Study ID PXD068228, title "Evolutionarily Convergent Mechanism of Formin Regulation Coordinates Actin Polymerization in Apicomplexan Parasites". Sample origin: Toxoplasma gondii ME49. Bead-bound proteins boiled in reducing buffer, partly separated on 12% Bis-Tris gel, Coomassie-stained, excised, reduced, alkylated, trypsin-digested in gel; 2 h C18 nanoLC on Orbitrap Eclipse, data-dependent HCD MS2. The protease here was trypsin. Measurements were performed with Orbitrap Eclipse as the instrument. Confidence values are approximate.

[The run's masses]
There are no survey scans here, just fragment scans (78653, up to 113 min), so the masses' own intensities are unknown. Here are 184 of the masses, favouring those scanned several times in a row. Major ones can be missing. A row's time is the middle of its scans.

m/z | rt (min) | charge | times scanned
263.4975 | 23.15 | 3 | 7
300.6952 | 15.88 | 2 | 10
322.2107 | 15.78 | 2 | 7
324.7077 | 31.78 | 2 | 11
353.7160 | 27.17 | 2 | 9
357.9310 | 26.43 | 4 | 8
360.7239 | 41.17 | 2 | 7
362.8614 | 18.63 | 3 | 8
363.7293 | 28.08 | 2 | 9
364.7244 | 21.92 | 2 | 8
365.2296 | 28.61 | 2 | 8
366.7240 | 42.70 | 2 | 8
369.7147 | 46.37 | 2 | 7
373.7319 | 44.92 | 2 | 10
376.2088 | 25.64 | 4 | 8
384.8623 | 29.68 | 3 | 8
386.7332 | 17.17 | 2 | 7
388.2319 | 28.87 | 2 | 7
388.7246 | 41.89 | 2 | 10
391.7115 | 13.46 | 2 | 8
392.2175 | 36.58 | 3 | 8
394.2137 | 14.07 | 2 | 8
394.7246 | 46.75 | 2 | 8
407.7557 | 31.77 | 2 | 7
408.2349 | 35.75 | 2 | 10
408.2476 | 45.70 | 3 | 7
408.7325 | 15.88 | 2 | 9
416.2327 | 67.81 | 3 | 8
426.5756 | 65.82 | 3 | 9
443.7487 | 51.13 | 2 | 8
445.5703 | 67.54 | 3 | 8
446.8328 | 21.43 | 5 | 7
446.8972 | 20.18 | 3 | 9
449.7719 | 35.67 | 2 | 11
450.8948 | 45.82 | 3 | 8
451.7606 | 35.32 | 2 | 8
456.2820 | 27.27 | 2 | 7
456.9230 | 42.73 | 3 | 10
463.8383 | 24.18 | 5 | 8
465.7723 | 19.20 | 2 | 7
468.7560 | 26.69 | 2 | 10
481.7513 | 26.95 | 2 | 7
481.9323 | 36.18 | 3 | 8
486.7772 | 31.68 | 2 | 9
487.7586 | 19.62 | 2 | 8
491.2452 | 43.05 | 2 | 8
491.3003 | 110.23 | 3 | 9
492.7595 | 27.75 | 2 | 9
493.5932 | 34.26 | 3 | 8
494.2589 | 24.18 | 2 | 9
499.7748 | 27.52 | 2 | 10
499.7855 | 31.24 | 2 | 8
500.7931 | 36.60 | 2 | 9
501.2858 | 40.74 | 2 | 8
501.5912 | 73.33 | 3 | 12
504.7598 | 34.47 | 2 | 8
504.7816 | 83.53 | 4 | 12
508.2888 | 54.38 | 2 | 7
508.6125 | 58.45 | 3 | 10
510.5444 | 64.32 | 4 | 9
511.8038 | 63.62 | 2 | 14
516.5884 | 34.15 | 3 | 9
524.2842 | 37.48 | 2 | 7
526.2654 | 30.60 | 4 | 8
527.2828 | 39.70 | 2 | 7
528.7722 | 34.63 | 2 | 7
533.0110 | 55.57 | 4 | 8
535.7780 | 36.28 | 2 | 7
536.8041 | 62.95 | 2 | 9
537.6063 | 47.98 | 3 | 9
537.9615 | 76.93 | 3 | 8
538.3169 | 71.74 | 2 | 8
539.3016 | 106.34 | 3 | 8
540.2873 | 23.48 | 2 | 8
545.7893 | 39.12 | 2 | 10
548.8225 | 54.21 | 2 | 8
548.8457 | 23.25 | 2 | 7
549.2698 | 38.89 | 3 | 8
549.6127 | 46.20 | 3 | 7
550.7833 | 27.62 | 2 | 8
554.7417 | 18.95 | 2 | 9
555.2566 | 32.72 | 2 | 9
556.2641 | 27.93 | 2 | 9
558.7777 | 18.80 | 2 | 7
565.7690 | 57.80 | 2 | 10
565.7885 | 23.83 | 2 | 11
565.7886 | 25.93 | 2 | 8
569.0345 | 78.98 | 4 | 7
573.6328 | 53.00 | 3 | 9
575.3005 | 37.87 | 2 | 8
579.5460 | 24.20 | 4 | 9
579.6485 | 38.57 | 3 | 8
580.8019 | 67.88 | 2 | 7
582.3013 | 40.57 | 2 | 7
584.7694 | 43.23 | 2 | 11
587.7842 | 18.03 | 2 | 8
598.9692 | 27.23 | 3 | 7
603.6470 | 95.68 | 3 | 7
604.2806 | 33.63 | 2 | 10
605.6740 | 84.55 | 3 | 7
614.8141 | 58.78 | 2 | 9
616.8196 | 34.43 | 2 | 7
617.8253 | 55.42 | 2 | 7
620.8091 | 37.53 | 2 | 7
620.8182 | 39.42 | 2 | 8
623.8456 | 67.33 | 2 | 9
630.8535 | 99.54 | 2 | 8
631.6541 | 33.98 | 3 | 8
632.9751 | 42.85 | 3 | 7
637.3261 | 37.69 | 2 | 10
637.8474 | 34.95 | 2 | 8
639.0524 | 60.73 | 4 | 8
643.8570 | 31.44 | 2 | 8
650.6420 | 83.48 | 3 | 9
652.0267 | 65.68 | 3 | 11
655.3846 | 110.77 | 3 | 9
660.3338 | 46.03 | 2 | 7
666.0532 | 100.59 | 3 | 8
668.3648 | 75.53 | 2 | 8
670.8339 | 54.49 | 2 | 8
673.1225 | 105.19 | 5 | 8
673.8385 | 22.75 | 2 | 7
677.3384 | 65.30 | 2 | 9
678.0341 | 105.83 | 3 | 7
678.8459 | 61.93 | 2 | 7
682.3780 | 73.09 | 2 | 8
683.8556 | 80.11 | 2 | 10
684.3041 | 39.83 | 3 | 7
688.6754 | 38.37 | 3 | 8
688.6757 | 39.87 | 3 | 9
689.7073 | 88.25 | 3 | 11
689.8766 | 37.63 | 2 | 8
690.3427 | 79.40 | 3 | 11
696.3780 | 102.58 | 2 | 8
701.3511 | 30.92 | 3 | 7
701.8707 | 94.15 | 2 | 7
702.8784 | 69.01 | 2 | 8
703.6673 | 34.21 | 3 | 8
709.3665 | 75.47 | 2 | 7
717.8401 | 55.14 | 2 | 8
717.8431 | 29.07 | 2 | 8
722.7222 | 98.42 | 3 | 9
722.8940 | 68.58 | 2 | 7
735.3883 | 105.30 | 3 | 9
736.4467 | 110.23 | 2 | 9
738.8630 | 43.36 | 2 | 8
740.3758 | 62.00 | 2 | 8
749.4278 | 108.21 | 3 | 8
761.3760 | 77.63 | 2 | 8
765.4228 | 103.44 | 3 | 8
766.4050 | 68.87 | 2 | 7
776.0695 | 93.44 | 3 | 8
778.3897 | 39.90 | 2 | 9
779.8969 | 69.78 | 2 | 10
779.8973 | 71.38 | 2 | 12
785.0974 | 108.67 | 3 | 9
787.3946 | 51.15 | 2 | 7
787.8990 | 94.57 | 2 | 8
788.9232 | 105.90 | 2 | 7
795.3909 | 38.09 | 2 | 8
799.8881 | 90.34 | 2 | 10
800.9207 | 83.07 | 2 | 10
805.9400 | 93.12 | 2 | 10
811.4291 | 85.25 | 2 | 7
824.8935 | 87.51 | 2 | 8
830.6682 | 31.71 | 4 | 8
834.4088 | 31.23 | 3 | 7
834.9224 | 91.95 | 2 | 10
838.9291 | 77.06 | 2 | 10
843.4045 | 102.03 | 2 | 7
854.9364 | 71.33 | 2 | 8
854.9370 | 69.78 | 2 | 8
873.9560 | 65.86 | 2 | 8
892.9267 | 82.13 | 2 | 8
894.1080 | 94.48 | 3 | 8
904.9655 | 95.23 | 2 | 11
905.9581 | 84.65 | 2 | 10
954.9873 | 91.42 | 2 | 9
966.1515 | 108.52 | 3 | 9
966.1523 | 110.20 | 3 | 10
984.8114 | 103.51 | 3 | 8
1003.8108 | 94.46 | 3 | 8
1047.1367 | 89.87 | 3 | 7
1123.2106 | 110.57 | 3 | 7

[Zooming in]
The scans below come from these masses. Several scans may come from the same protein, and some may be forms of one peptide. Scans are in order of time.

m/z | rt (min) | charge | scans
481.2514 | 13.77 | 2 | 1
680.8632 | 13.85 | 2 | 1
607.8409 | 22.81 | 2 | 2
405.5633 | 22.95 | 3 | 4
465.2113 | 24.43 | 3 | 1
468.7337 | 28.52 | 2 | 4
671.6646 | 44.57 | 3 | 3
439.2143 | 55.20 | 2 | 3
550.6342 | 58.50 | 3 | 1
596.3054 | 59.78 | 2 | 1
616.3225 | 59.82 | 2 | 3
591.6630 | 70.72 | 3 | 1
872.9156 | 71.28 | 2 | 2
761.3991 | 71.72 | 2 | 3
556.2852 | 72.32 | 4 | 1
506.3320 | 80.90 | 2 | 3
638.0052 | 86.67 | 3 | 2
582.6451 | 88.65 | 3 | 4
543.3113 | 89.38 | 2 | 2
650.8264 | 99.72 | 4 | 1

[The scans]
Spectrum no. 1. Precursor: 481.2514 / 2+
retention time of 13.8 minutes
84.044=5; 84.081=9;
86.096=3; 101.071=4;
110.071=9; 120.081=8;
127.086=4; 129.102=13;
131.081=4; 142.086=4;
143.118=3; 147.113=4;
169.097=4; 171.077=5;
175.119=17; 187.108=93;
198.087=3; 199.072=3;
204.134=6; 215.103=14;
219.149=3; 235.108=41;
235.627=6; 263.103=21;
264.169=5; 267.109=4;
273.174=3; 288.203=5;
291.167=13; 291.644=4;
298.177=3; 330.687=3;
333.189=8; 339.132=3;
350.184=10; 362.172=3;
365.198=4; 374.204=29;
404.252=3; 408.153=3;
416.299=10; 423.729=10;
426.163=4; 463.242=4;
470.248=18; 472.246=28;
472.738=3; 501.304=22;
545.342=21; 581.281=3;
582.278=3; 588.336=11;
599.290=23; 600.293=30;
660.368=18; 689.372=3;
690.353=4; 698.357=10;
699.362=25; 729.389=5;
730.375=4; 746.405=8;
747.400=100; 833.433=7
Peak assignments: 147.113 y1 | 204.134 y2 | 291.167 y3 | 404.252 y4 | 501.304 y5 | 588.336 y6 | 746.405 y8 | 833.433 y9 | 129.102 y1-H2O | 187.108 y2-NH3 | 198.087 b2-H2O | 199.072 b2-NH3 | 101.071 a1 | 472.246 parent-H2O²⁺ | 472.738 parent-NH3²⁺ | 298.177 int SPL | 84.044 Q-NH3 immonium | 84.081 K-NH3 immonium | 86.096 L/I immonium
Candidates, best first:
  QSGTSPLSGK (99%)
Protein: RSC6/BAF60A-like with A SWIB domain, related protein (TGME49_248120, S8G9L3)

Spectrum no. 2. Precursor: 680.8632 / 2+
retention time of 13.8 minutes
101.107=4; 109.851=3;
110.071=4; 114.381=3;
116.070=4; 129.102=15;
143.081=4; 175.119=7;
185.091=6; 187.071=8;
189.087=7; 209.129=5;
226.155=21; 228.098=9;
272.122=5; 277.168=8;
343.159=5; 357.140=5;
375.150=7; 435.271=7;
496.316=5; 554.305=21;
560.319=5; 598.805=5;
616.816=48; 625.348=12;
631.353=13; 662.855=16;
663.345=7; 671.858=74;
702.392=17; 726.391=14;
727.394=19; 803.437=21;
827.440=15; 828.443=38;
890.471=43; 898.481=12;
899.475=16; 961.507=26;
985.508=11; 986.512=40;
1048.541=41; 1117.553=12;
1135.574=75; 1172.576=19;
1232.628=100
Peak assignments: 175.119 y1 | 560.319 y5 | 631.353 y6 | 702.392 y7 | 803.437 y8 | 890.471 y9 | 961.507 y10 | 1048.541 y11 | 1135.574 y12 | 1232.628 y13 | 616.816 y13²⁺ | 226.155 b2 | 1117.553 y12-H2O | 209.129 b2-NH3 | 101.107 a1 | 671.858 parent-H2O²⁺ | 143.081 int AA | 185.091 int PS | 272.122 int PSS | 343.159 int PSSA
Candidates, best first:
  KPSSASTAANASLR (99%)
Protein: RSC6/BAF60A-like with A SWIB domain, related protein (TGME49_248120, S8G9L3)
Probably mixed in: STGESATTAPQGPR (2+), giving 189.087 b2 | 375.150 b4 | 554.305 y5 | 726.391 y7 | 827.440 y8 | 898.481 y9 | 985.508 y10

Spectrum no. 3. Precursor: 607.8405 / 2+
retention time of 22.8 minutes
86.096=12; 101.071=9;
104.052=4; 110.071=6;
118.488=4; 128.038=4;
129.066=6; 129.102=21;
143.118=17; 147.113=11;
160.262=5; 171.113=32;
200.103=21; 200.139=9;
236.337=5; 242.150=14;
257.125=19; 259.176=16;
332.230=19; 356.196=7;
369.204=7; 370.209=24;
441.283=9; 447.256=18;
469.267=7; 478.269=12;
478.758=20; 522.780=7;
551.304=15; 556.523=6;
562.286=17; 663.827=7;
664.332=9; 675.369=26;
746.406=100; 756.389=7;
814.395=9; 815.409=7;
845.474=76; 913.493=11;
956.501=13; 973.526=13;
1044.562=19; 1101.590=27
Peak assignments: 147.113 y1 | 332.230 y3 | 447.256 y4 | 562.286 y5 | 675.369 y6 | 746.406 y7 | 845.474 y8 | 973.526 y9 | 1044.562 y10 | 1101.590 y11 | 551.304 y11²⁺ | 171.113 b2 | 242.150 b3 | 370.209 b4 | 129.102 y1-H2O | 956.501 y9-NH3 | 478.269 y9-H2O²⁺ | 478.758 y9-NH3²⁺ | 143.118 a2 | 129.066 int GA | 200.103 int AQ | 257.125 int GAQ | 356.196 int GAQV | 86.096 L/I immonium | 101.071 Q immonium
Candidates, best first:
  LGAQVALDDGKK (99%)
Protein: RSC6/BAF60A-like with A SWIB domain, related protein (TGME49_248120, S8G9L3)

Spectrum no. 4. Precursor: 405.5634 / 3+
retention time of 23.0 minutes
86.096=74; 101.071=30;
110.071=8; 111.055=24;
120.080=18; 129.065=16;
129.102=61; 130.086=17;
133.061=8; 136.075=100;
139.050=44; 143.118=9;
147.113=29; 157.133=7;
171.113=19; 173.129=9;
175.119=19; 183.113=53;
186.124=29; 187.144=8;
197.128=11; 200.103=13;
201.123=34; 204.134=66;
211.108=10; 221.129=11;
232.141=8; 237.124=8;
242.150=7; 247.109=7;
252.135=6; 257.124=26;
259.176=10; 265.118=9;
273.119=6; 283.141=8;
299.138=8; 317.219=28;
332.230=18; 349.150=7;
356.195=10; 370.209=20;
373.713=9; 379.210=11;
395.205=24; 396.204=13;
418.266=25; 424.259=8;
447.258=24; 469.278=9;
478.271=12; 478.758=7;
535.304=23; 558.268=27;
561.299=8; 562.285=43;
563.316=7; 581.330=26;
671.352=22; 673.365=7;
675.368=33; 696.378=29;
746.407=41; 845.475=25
The same neutral mass as scan 3, in a different charge state and at about the same time. Shared peaks include scan 3's b4, y1, y3, y4, y5, y6, y7 and y8.
Peak assignments: 147.113 y1 | 332.230 y3 | 447.258 y4 | 562.285 y5 | 675.368 y6 | 746.407 y7 | 845.475 y8 | 171.113 b2 | 242.150 b3 | 370.209 b4 | 469.278 b5 | 129.102 y1-H2O | 130.086 y1-NH3 | 478.758 y9-NH3²⁺ | 143.118 a2 | 257.124 int GAQ | 356.195 int GAQV | 86.096 L/I immonium | 101.071 Q immonium
Candidates, best first:
  LGAQVALDDGKK (98%)
Protein: RSC6/BAF60A-like with A SWIB domain, related protein (TGME49_248120, S8G9L3)

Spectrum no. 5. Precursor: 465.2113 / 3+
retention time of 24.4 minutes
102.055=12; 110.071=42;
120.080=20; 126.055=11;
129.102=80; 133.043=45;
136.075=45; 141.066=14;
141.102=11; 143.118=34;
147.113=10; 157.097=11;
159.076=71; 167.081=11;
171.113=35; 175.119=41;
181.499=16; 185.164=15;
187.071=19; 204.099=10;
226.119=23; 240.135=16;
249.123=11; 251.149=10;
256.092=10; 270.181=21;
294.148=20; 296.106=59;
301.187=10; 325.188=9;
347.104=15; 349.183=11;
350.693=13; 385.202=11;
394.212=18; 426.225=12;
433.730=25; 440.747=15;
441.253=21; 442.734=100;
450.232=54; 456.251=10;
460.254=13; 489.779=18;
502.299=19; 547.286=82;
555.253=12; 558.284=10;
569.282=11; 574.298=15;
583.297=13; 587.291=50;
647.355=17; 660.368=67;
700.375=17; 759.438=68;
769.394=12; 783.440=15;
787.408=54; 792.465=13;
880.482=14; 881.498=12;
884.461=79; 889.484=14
Peak assignments: 175.119 y1 | 349.183 y3 | 450.232 y4 | 587.291 y5 | 294.148 y5²⁺ | 700.375 y6 | 350.693 y6²⁺ | 787.408 y7 | 394.212 y7²⁺ | 884.461 y8 | 442.734 y8²⁺ | 187.071 b2 | 347.104 b3 | 569.282 y5-H2O | 769.394 y7-H2O | 385.202 y7-H2O²⁺ | 433.730 y8-H2O²⁺ | 159.076 a2 | 251.149 int LH | 110.071 H immonium | 133.043 C(cam) immonium | 136.075 Y immonium
Candidates, best first:
  DAC[+57.0215]YPSLHTSSR (99%)
Protein: RSC6/BAF60A-like with A SWIB domain, related protein (TGME49_248120, S8G9L3)

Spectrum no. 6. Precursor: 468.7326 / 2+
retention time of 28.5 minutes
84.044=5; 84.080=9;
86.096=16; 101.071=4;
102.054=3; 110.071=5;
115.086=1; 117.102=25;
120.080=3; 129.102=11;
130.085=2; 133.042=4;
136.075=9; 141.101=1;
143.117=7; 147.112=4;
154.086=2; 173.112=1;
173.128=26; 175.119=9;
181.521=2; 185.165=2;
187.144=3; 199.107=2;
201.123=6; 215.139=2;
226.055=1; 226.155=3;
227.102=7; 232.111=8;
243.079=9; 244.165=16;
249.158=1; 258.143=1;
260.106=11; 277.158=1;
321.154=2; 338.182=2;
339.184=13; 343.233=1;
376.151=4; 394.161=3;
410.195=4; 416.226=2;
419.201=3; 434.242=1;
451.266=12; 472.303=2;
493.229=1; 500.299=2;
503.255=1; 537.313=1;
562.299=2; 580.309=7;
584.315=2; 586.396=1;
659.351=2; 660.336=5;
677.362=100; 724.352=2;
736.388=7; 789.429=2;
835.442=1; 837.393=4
Peak assignments: 175.119 y1 | 338.182 y2 | 451.266 y3 | 580.309 y4 | 677.362 y5 | 339.184 y5²⁺ | 837.393 y6 | 419.201 y6²⁺ | 260.106 b2 | 321.154 y2-NH3 | 434.242 y3-NH3 | 562.299 y4-H2O | 659.351 y5-H2O | 660.336 y5-NH3 | 410.195 y6-H2O²⁺ | 232.111 a2 | 199.107 int PE-CO | 227.102 int PE | 84.044 E-H2O immonium | 86.096 L/I immonium | 102.054 E immonium | 133.042 C(cam) immonium | 136.075 Y immonium
Candidates, best first:
  VC[+57.0215]PELYR (99%)
Protein: RSC6/BAF60A-like with A SWIB domain, related protein (TGME49_248120, S8G9L3)

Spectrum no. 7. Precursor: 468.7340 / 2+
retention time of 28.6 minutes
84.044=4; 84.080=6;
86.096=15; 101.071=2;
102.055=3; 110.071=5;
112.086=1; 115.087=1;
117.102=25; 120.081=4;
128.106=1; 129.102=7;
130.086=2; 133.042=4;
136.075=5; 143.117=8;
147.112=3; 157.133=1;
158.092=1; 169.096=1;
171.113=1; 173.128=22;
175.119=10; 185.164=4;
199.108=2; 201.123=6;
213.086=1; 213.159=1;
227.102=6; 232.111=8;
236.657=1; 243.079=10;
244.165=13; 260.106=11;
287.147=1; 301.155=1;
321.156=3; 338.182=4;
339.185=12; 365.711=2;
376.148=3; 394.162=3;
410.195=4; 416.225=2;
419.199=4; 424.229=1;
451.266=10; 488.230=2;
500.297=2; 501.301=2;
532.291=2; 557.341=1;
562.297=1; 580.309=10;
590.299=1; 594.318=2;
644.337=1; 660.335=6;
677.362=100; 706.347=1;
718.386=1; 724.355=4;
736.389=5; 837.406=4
Same precursor as scan 6 and at about the same time. Shared peaks include that scan's b2, y1, y2, y3, y4, y5, y5²⁺ and y6²⁺.
Peak assignments: 175.119 y1 | 338.182 y2 | 451.266 y3 | 580.309 y4 | 677.362 y5 | 339.185 y5²⁺ | 419.199 y6²⁺ | 260.106 b2 | 158.092 y1-NH3 | 321.156 y2-NH3 | 562.297 y4-H2O | 660.335 y5-NH3 | 410.195 y6-H2O²⁺ | 232.111 a2 | 199.108 int PE-CO | 227.102 int PE | 84.044 E-H2O immonium | 86.096 L/I immonium | 102.055 E immonium | 112.086 R-NH3 immonium | 133.042 C(cam) immonium | 136.075 Y immonium
Candidates, best first:
  VC[+57.0215]PELYR (99%)
Protein: RSC6/BAF60A-like with A SWIB domain, related protein (TGME49_248120, S8G9L3)

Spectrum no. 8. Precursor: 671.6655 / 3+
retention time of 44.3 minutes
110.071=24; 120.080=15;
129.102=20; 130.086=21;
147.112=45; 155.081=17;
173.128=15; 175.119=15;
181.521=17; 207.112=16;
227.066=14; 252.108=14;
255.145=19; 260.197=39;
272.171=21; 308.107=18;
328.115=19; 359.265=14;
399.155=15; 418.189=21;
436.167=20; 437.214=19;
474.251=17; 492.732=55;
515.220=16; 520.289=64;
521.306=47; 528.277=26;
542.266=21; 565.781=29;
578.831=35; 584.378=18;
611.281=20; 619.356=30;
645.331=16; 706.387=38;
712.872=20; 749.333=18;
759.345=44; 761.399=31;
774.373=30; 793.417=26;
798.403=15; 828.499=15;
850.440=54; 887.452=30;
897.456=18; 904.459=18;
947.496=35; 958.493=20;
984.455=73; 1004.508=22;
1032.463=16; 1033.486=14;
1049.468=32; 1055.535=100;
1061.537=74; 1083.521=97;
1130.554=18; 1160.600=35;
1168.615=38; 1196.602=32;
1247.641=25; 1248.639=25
Peak assignments: 175.119 y1 | 272.171 y2 | 520.289 y4 | 619.356 y5 | 706.387 y6 | 793.417 y7 | 850.440 y8 | 947.496 y9 | 474.251 y9²⁺ | 1004.508 y10 | 1061.537 y11 | 1160.600 y12 | 1247.641 y13 | 255.145 y2-NH3 | 227.066 b2-NH3 | 328.115 b3-NH3 | 399.155 b4-NH3 | 611.281 b6-H2O | 418.189 b8-H2O²⁺ | 1049.468 b11-NH3 | 110.071 H immonium | 120.080 F immonium | 1248.639 y13 iso1
Candidates, best first:
  QDTAVNHSVGGPGSSVFTPR (99%)
Protein: RSC6/BAF60A-like with A SWIB domain, related protein (TGME49_248120, S8G9L3)

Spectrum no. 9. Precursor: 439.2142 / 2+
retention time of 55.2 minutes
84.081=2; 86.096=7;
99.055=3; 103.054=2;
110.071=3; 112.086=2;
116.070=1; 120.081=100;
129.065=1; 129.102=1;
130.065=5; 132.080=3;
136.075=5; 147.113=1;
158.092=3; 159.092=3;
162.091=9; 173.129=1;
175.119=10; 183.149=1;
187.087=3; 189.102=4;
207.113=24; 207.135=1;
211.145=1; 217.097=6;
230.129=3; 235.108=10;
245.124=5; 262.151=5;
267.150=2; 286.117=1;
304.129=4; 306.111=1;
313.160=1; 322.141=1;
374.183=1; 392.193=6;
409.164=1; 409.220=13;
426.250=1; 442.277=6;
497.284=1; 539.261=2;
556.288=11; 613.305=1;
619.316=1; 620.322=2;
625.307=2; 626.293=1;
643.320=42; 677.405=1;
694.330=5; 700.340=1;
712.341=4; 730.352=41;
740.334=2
Peak assignments: 175.119 y1 | 262.151 y2 | 409.220 y3 | 556.288 y4 | 643.320 y5 | 730.352 y6 | 235.108 b2 | 322.141 b3 | 158.092 y1-NH3 | 245.124 y2-NH3 | 392.193 y3-NH3 | 539.261 y4-NH3 | 625.307 y5-H2O | 626.293 y5-NH3 | 313.160 y5-H2O²⁺ | 712.341 y6-H2O | 217.097 b2-H2O | 304.129 b3-H2O | 207.113 a2 | 112.086 R-NH3 immonium | 120.081 F immonium
Candidates, best first:
  FSSFFSR (99%)
Protein: RSC6/BAF60A-like with A SWIB domain, related protein (TGME49_248120, S8G9L3)

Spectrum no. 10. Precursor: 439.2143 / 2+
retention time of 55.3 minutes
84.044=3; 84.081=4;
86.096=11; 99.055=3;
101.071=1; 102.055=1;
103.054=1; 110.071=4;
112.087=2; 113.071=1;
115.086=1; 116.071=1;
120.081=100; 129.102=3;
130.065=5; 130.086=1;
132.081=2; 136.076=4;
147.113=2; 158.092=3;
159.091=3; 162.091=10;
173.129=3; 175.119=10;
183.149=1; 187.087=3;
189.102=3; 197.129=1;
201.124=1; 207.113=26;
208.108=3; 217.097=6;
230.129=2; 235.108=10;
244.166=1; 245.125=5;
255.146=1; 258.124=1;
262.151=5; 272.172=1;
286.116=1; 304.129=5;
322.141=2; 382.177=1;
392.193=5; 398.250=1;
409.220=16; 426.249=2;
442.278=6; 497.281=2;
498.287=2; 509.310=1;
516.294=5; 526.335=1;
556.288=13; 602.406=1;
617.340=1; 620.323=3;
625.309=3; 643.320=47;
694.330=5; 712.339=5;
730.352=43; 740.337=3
Same precursor as scan 9 and at about the same time. The peaks in common include that scan's b2, b3, y1, y2, y3, y4, y5 and y6.
Peak assignments: 175.119 y1 | 262.151 y2 | 409.220 y3 | 556.288 y4 | 643.320 y5 | 730.352 y6 | 235.108 b2 | 322.141 b3 | 158.092 y1-NH3 | 245.125 y2-NH3 | 392.193 y3-NH3 | 625.309 y5-H2O | 712.339 y6-H2O | 217.097 b2-H2O | 304.129 b3-H2O | 207.113 a2 | 382.177 int SFF | 112.087 R-NH3 immonium | 120.081 F immonium
Candidates, best first:
  FSSFFSR (99%)
Protein: RSC6/BAF60A-like with A SWIB domain, related protein (TGME49_248120, S8G9L3)

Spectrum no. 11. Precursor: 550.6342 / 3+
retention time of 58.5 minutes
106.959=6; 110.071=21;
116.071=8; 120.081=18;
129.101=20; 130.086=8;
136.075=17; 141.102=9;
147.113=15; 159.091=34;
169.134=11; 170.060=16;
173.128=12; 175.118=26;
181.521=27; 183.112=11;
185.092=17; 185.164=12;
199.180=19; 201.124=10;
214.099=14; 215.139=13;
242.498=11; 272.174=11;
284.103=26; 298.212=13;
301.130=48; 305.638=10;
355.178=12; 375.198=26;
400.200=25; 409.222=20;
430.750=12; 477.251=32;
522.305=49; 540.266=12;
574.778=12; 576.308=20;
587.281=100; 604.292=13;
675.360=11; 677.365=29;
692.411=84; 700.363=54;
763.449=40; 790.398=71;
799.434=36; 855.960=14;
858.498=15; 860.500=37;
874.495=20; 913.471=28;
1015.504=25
Peak assignments: 175.118 y1 | 409.222 y3 | 522.305 y4 | 692.411 y6 | 763.449 y7 | 860.500 y8 | 430.750 y8²⁺ | 576.308 b6 | 675.360 b7 | 790.398 b8 | 1015.504 b11 | 136.075 Y immonium
Candidates, best first:
  KSATSTVDPAGILYAR (99%)
Protein: RSC6/BAF60A-like with A SWIB domain, related protein (TGME49_248120, S8G9L3)
Probably mixed in: WNVLPDAER (2+), giving 301.130 b2 | 375.198 y3 | 400.200 b3 | 587.281 y5 | 700.363 y6 | 799.434 y7 | 913.471 y8

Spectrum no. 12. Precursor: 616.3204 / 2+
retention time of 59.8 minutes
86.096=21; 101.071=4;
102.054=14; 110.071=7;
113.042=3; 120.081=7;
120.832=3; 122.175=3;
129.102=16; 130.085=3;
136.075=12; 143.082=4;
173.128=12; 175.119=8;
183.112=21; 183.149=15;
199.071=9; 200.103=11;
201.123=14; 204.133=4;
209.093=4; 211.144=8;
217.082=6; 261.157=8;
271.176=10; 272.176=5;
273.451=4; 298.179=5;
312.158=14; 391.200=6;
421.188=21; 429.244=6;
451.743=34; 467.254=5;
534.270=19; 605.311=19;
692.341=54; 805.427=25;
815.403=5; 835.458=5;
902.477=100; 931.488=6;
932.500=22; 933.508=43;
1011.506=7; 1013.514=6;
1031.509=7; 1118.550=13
Peak assignments: 204.133 y2 | 261.157 y3 | 421.188 y4 | 534.270 y5 | 605.311 y6 | 692.341 y7 | 805.427 y8 | 902.477 y9 | 451.743 y9²⁺ | 1031.509 y10 | 1118.550 y11 | 201.123 b2 | 129.102 y1-H2O | 130.085 y1-NH3 | 1013.514 y10-H2O | 183.112 b2-H2O | 312.158 b3-H2O | 173.128 a2 | 183.149 int PL-CO | 199.071 int SE-H2O | 211.144 int PL | 217.082 int SE | 298.179 int PLS | 86.096 L/I immonium | 102.054 E immonium
Candidates, best first:
  LSEPLSALC[+57.0215]GGK (99%)
Protein: RSC6/BAF60A-like with A SWIB domain, related protein (TGME49_248120, S8G9L3)

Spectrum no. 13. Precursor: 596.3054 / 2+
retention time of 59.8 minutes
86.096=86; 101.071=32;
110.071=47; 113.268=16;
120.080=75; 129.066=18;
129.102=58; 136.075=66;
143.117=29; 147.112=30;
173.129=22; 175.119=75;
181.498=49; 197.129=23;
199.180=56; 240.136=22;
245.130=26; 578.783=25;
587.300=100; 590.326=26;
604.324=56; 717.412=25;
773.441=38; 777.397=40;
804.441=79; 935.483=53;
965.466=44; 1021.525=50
Peak assignments: 175.119 y1 | 604.324 y5 | 717.412 y6 | 804.441 y7 | 935.483 y8 | 101.071 a1 | 587.300 parent-H2O²⁺ | 86.096 L/I immonium
Candidates, best first:
  QQMSLC[+57.0215]GVLR (99%)
Protein: RSC6/BAF60A-like with A SWIB domain, related protein (TGME49_248120, S8G9L3)

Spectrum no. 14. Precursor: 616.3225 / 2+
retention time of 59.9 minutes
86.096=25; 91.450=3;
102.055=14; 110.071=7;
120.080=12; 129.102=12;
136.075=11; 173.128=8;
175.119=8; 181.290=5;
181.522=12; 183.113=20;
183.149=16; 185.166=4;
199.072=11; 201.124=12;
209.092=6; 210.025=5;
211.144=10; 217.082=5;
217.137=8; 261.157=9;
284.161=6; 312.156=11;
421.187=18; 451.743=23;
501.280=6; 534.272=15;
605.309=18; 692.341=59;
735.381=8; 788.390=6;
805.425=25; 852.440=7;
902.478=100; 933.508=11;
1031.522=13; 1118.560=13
The same precursor as scan 12 and at about the same time. Recurring here: that scan's y5, y6, y7, y8, y9, y9²⁺, y10 and y11.
Peak assignments: 261.157 y3 | 421.187 y4 | 534.272 y5 | 605.309 y6 | 692.341 y7 | 805.425 y8 | 902.478 y9 | 451.743 y9²⁺ | 1031.522 y10 | 1118.560 y11 | 201.124 b2 | 129.102 y1-H2O | 183.113 b2-H2O | 312.156 b3-H2O | 173.128 a2 | 183.149 int PL-CO | 199.072 int SE-H2O | 211.144 int PL | 217.082 int SE | 86.096 L/I immonium | 102.055 E immonium
Candidates, best first:
  LSEPLSALC[+57.0215]GGK (99%)
Protein: RSC6/BAF60A-like with A SWIB domain, related protein (TGME49_248120, S8G9L3)

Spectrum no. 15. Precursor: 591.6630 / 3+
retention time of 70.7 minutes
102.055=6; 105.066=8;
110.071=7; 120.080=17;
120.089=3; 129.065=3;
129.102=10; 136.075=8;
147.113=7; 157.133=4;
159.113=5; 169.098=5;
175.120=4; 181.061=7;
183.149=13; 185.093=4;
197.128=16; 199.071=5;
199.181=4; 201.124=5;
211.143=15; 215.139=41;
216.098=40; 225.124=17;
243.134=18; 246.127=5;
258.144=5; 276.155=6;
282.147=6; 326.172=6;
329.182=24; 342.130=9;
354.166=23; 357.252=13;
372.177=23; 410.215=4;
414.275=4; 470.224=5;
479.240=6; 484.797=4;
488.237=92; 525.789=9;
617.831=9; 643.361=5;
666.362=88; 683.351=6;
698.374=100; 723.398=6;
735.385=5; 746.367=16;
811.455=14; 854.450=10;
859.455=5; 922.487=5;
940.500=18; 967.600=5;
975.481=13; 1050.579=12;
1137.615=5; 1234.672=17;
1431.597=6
Peak assignments: 147.113 y1 | 357.252 y3 | 854.450 y7 | 1050.579 y9 | 525.789 y9²⁺ | 1137.615 y10 | 1234.672 y11 | 617.831 y11²⁺ | 666.362 y12²⁺ | 216.098 b2 | 329.182 b3 | 723.398 b7 | 129.102 y1-H2O | 199.071 b2-NH3 | 282.147 int PPS | 110.071 H immonium
Candidates, best first:
  SQLLPPSPVC[+57.0215]ISHPLK (99%)
Protein: RSC6/BAF60A-like with A SWIB domain, related protein (TGME49_248120, S8G9L3)

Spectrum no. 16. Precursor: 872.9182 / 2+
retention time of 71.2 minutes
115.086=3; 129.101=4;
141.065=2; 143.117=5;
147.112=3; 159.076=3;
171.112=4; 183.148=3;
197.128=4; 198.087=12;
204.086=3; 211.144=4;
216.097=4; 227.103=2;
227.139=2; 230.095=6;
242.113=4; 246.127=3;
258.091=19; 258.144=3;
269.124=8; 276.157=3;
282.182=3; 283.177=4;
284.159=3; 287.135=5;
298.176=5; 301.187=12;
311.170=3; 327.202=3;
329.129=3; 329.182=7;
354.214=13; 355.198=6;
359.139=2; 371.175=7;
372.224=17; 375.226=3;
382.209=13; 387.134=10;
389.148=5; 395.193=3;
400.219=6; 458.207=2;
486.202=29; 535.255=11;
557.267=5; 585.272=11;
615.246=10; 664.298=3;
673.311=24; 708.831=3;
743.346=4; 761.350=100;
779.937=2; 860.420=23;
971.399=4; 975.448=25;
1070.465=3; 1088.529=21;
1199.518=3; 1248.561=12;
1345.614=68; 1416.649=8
Peak assignments: 147.112 y1 | 276.157 y2 | 375.226 y3 | 535.255 y4 | 664.298 y5 | 761.350 y6 | 860.420 y7 | 975.448 y8 | 1088.529 y9 | 1248.561 y10 | 1345.614 y11 | 673.311 y11²⁺ | 1416.649 y12 | 708.831 y12²⁺ | 159.076 b2 | 216.097 b3 | 329.182 b4 | 400.219 b5 | 129.101 y1-H2O | 258.144 y2-H2O | 743.346 y6-H2O | 141.065 b2-H2O | 198.087 b3-H2O | 311.170 b4-H2O | 382.209 b5-H2O | 301.187 a4 | 372.224 a5 | 143.117 int GL-CO | 171.112 int GL | 197.128 int VP | 227.103 int PE | 230.095 int PC[+57.0215]-CO | 258.091 int PC[+57.0215] | 282.182 int LAP | 329.129 int APC[+57.0215] | 371.175 int PC[+57.0215]I | 387.134 int PEC[+57.0215] | 389.148 int C[+57.0215]ID | 486.202 int PC[+57.0215]ID | 585.272 int PC[+57.0215]IDV | 615.246 int PEC[+57.0215]VE
Candidates, best first:
  GTGLAPC[+57.0215]IDVPEC[+57.0215]VEK (99%)
Protein: RSC6/BAF60A-like with A SWIB domain, related protein (TGME49_248120, S8G9L3)

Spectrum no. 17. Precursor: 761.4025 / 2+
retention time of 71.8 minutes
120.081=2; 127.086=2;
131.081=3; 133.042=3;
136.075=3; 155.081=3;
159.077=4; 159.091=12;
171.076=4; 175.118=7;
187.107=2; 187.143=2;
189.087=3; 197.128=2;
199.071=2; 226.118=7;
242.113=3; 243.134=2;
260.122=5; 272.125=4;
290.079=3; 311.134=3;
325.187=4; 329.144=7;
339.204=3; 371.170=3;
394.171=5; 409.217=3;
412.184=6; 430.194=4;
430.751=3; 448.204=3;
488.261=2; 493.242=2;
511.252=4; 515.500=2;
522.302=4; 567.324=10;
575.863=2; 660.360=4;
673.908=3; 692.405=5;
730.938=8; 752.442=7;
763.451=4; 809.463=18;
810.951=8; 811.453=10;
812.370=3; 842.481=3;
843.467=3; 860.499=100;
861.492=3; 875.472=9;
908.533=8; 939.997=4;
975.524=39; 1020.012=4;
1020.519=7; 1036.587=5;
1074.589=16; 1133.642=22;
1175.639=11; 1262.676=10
Against scan 11, the neutral mass is about 128.09 Da lighter. The peaks in common include that scan's y1, y3, y4, y6, y7, y8 and y8²⁺.
Peak assignments: 175.118 y1 | 409.217 y3 | 522.302 y4 | 692.405 y6 | 763.451 y7 | 860.499 y8 | 430.751 y8²⁺ | 975.524 y9 | 488.261 y9²⁺ | 1074.589 y10 | 1175.639 y11 | 1262.676 y12 | 159.077 b2 | 260.122 b3 | 448.204 b5 | 843.467 y8-NH3 | 242.113 b3-H2O | 329.144 b4-H2O | 430.194 b5-H2O | 812.370 b9-H2O | 131.081 a2 | 171.076 int TS-H2O | 189.087 int TS | 226.118 int PAG | 339.204 int PAGI | 136.075 Y immonium
Candidates, best first:
  SATSTVDPAGILYAR (99%)
Protein: RSC6/BAF60A-like with A SWIB domain, related protein (TGME49_248120, S8G9L3)
Probably mixed in: TTWPGAVGPGAALAPR (2+), giving 752.442 y8 | 809.463 y9 | 908.533 y10 | 1036.587 y12 | 1133.642 y13

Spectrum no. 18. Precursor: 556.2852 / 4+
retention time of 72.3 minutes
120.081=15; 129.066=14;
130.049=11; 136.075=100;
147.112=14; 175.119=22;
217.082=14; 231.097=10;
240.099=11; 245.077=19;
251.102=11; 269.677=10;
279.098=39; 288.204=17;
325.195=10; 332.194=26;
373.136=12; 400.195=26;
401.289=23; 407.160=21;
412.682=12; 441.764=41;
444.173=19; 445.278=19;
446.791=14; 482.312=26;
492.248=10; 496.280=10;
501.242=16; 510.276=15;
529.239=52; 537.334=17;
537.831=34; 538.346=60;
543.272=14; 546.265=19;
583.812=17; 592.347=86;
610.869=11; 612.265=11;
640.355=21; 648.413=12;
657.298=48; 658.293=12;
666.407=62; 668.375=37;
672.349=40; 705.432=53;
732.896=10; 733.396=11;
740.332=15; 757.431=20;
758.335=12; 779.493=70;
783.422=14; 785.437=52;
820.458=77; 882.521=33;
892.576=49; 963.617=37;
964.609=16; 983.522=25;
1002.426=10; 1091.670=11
Peak assignments: 175.119 y1 | 288.204 y2 | 401.289 y3 | 538.346 y4 | 269.677 y4²⁺ | 666.407 y5 | 779.493 y6 | 892.576 y7 | 446.791 y7²⁺ | 963.617 y8 | 482.312 y8²⁺ | 1091.670 y9 | 610.869 y10²⁺ | 668.375 y11²⁺ | 732.896 y12²⁺ | 783.422 y13²⁺ | 400.195 b4 | 529.239 b5 | 657.298 b6 | 1002.426 b9 | 325.195 y5-NH3²⁺ | 537.831 y9-NH3²⁺ | 740.332 b7-H2O | 501.242 a5 | 217.082 int ED-CO | 231.097 int TE | 245.077 int ED | 373.136 int DEQ | 444.173 int GEEQ | 733.396 y12²⁺ iso1
Candidates, best first:
  GRGEEQTEDEQALLQHILR (99%)
Protein: RSC6/BAF60A-like with A SWIB domain, related protein (TGME49_248120, S8G9L3)
Probably mixed in: RPFEAAIPHFILQK (3+), giving 147.112 y1 | 648.413 y5 | 672.349 b6 | 785.437 b7 | 882.521 y7

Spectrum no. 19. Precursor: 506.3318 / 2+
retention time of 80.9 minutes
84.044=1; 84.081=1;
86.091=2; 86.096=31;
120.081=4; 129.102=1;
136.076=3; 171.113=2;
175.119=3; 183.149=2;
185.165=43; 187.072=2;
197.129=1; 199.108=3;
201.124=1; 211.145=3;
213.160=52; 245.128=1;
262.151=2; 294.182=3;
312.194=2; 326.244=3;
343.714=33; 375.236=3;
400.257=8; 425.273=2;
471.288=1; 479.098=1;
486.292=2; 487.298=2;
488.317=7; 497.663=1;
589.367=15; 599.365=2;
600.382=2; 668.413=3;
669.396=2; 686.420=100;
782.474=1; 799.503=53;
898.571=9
Peak assignments: 175.119 y1 | 262.151 y2 | 375.236 y3 | 488.317 y4 | 589.367 y5 | 686.420 y6 | 343.714 y6²⁺ | 799.503 y7 | 400.257 y7²⁺ | 898.571 y8 | 213.160 b2 | 326.244 b3 | 471.288 y4-NH3 | 668.413 y6-H2O | 669.396 y6-NH3 | 782.474 y7-NH3 | 185.165 a2 | 171.113 int PT-CO | 183.149 int LP-CO | 199.108 int PT | 201.124 int LS | 211.145 int LP | 294.182 int LPT-H2O | 312.194 int LPT | 425.273 int LPTL | 86.096 L/I immonium
Candidates, best first:
  IVLPTLLSR (99%)
Protein: RSC6/BAF60A-like with A SWIB domain, related protein (TGME49_248120, S8G9L3)

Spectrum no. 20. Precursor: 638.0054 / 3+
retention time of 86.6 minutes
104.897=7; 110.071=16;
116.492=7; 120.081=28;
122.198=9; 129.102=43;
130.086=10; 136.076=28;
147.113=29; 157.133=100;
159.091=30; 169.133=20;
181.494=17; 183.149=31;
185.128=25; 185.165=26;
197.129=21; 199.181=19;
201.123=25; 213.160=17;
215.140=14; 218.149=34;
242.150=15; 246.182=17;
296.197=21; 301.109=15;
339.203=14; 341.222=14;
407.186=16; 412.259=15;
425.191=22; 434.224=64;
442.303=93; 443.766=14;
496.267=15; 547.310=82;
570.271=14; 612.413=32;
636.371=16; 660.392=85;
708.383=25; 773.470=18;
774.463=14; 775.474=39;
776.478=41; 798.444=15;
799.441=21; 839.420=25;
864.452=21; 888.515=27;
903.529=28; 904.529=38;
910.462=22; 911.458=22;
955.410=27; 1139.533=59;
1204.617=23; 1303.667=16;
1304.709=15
Peak assignments: 147.113 y1 | 218.149 y2 | 434.224 y4 | 547.310 y5 | 660.392 y6 | 773.470 y7 | 888.515 y8 | 1204.617 y11 | 864.452 y15²⁺ | 185.128 b2 | 708.383 b6 | 839.420 b7 | 910.462 b8 | 1139.533 b10 | 570.271 b10²⁺ | 129.102 y1-H2O | 130.086 y1-NH3 | 201.123 y2-NH3 | 157.133 a2 | 407.186 int WTH-H2O | 425.191 int WTH | 110.071 H immonium | 159.091 W immonium | 911.458 b8 iso1
Candidates, best first:
  AIWTHVMANDLLLSEAK (99%)
Protein: RSC6/BAF60A-like with A SWIB domain, related protein (TGME49_248120, S8G9L3)

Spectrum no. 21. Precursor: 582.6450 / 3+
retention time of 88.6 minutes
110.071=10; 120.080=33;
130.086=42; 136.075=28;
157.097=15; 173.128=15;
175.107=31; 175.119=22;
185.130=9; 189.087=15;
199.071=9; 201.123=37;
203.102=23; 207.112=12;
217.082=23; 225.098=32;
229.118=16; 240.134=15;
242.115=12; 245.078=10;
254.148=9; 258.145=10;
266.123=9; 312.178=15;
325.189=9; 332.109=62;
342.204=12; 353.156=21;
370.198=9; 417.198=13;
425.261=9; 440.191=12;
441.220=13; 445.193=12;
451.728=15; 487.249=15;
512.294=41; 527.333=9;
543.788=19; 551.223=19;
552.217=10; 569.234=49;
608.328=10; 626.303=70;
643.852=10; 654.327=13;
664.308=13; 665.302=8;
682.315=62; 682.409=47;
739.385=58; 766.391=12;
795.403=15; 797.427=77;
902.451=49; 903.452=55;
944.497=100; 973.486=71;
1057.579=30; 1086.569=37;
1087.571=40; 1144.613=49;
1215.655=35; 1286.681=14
Peak assignments: 175.119 y1 | 312.178 y2 | 425.261 y3 | 512.294 y4 | 682.409 y6 | 797.427 y7 | 944.497 y8 | 1057.579 y9 | 1144.613 y10 | 1215.655 y11 | 608.328 y11²⁺ | 1286.681 y12 | 643.852 y12²⁺ | 203.102 b2 | 242.115 b3-H2O | 175.107 a2 | 240.134 int GSL-H2O | 258.145 int GSL | 110.071 H immonium | 120.080 F immonium
Candidates, best first:
  TTGSLAASLFDGLSIHR (99%)
Protein: RSC6/BAF60A-like with A SWIB domain, related protein (TGME49_248120, S8G9L3)

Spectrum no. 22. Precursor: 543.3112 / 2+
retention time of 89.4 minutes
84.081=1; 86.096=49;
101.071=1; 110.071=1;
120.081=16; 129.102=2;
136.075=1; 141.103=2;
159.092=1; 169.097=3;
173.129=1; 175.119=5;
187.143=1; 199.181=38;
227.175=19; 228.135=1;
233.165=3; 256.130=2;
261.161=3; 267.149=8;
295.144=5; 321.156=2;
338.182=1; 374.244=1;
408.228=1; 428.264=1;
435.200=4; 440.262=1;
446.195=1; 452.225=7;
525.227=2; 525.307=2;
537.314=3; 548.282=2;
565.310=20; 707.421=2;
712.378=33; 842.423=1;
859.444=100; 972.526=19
Peak assignments: 175.119 y1 | 338.182 y2 | 452.225 y3 | 565.310 y4 | 712.378 y5 | 859.444 y6 | 972.526 y7 | 227.175 b2 | 374.244 b3 | 321.156 y2-NH3 | 435.200 y3-NH3 | 548.282 y4-NH3 | 842.423 y6-NH3 | 199.181 a2 | 228.135 int IN | 233.165 int LF-CO | 261.161 int LF | 267.149 int FF-CO | 295.144 int FF | 408.228 int LFF | 86.096 L/I immonium | 120.081 F immonium | 136.075 Y immonium
Candidates, best first:
  ILFFINYR (99%)
Protein: RSC6/BAF60A-like with A SWIB domain, related protein (TGME49_248120, S8G9L3)

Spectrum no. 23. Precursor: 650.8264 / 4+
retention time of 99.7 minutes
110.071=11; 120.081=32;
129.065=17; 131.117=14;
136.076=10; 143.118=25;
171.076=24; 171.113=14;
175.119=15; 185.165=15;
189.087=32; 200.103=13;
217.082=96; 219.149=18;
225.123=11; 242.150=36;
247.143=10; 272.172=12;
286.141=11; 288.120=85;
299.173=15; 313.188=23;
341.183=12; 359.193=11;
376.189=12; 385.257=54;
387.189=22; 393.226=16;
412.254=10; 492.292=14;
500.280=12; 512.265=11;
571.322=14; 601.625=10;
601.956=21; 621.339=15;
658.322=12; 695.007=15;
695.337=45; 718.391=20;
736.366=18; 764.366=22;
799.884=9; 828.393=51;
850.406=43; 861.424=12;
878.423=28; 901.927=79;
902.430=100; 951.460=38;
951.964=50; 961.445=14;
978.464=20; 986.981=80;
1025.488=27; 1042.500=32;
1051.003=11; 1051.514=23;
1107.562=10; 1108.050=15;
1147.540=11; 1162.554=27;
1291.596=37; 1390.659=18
Peak assignments: 175.119 y1 | 272.172 y2 | 385.257 y3 | 571.322 y5 | 718.391 y6 | 878.423 y7 | 1025.488 y8 | 1162.554 y9 | 1291.596 y10 | 1390.659 y11 | 764.366 y12²⁺ | 799.884 y13²⁺ | 828.393 y14²⁺ | 901.927 y15²⁺ | 601.625 y15³⁺ | 951.460 y16²⁺ | 986.981 y17²⁺ | 658.322 y17³⁺ | 1107.562 y19²⁺ | 217.082 b2 | 288.120 b3 | 387.189 b4 | 1051.003 b19²⁺ | 978.464 y17-NH3²⁺ | 1042.500 b19-NH3²⁺ | 189.087 a2 | 359.193 a4 | 129.065 int GA | 143.118 int AV-CO | 171.113 int AV | 200.103 int QA | 219.149 int VF-CO | 242.150 int LQ | 247.143 int VF | 286.141 int DAV | 299.173 int QAV | 313.188 int LQA | 412.254 int AVLQ | 110.071 H immonium | 120.081 F immonium | 601.956 y15³⁺ iso1 | 902.430 y15²⁺ iso1 | 951.964 y16²⁺ iso1
Candidates, best first:
  TDAVLQAVFGAHVEHFC[+57.0215]FADLPR (99%)
Protein: RSC6/BAF60A-like with A SWIB domain, related protein (TGME49_248120, S8G9L3)

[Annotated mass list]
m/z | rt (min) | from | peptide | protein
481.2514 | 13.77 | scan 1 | QSGTSPLSGK | RSC6/BAF60A-like with A SWIB domain, related protein (S8G9L3)
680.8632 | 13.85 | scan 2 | KPSSASTAANASLR | RSC6/BAF60A-like with A SWIB domain, related protein (S8G9L3)
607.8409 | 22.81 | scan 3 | LGAQVALDDGKK | RSC6/BAF60A-like with A SWIB domain, related protein (S8G9L3)
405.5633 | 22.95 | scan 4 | LGAQVALDDGKK | RSC6/BAF60A-like with A SWIB domain, related protein (S8G9L3)
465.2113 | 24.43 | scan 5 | DAC[+57.0215]YPSLHTSSR | RSC6/BAF60A-like with A SWIB domain, related protein (S8G9L3)
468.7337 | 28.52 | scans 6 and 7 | VC[+57.0215]PELYR | RSC6/BAF60A-like with A SWIB domain, related protein (S8G9L3)
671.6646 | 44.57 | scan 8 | QDTAVNHSVGGPGSSVFTPR | RSC6/BAF60A-like with A SWIB domain, related protein (S8G9L3)
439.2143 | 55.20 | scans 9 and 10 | FSSFFSR | RSC6/BAF60A-like with A SWIB domain, related protein (S8G9L3)
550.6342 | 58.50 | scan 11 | KSATSTVDPAGILYAR | RSC6/BAF60A-like with A SWIB domain, related protein (S8G9L3)
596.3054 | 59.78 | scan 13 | QQMSLC[+57.0215]GVLR | RSC6/BAF60A-like with A SWIB domain, related protein (S8G9L3)
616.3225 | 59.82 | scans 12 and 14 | LSEPLSALC[+57.0215]GGK | RSC6/BAF60A-like with A SWIB domain, related protein (S8G9L3)
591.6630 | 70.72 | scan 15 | SQLLPPSPVC[+57.0215]ISHPLK | RSC6/BAF60A-like with A SWIB domain, related protein (S8G9L3)
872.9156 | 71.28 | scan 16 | GTGLAPC[+57.0215]IDVPEC[+57.0215]VEK | RSC6/BAF60A-like with A SWIB domain, related protein (S8G9L3)
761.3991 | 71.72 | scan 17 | SATSTVDPAGILYAR | RSC6/BAF60A-like with A SWIB domain, related protein (S8G9L3)
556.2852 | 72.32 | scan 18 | GRGEEQTEDEQALLQHILR | RSC6/BAF60A-like with A SWIB domain, related protein (S8G9L3)
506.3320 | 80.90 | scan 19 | IVLPTLLSR | RSC6/BAF60A-like with A SWIB domain, related protein (S8G9L3)
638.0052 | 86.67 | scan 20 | AIWTHVMANDLLLSEAK | RSC6/BAF60A-like with A SWIB domain, related protein (S8G9L3)
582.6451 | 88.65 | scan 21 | TTGSLAASLFDGLSIHR | RSC6/BAF60A-like with A SWIB domain, related protein (S8G9L3)
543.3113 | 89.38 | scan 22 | ILFFINYR | RSC6/BAF60A-like with A SWIB domain, related protein (S8G9L3)
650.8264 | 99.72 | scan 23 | TDAVLQAVFGAHVEHFC[+57.0215]FADLPR | RSC6/BAF60A-like with A SWIB domain, related protein (S8G9L3)

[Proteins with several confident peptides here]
- Scans 1, 2, 3, 4, 5, 6, 7, 8, 9, 10, 11, 12, 13, 14, 15, 16, 17, 18, 19, 20, 21, 22 and 23: 19 peptides of RSC6/BAF60A-like with A SWIB domain, related protein (TGME49_248120, S8G9L3). These scans cover residues 46-59, 70-79, 84-106, 131-151, 207-218, 249-275, 291-307, 317-324, 330-368, 390-428, 432-447 and 559-577 of its 962 residues.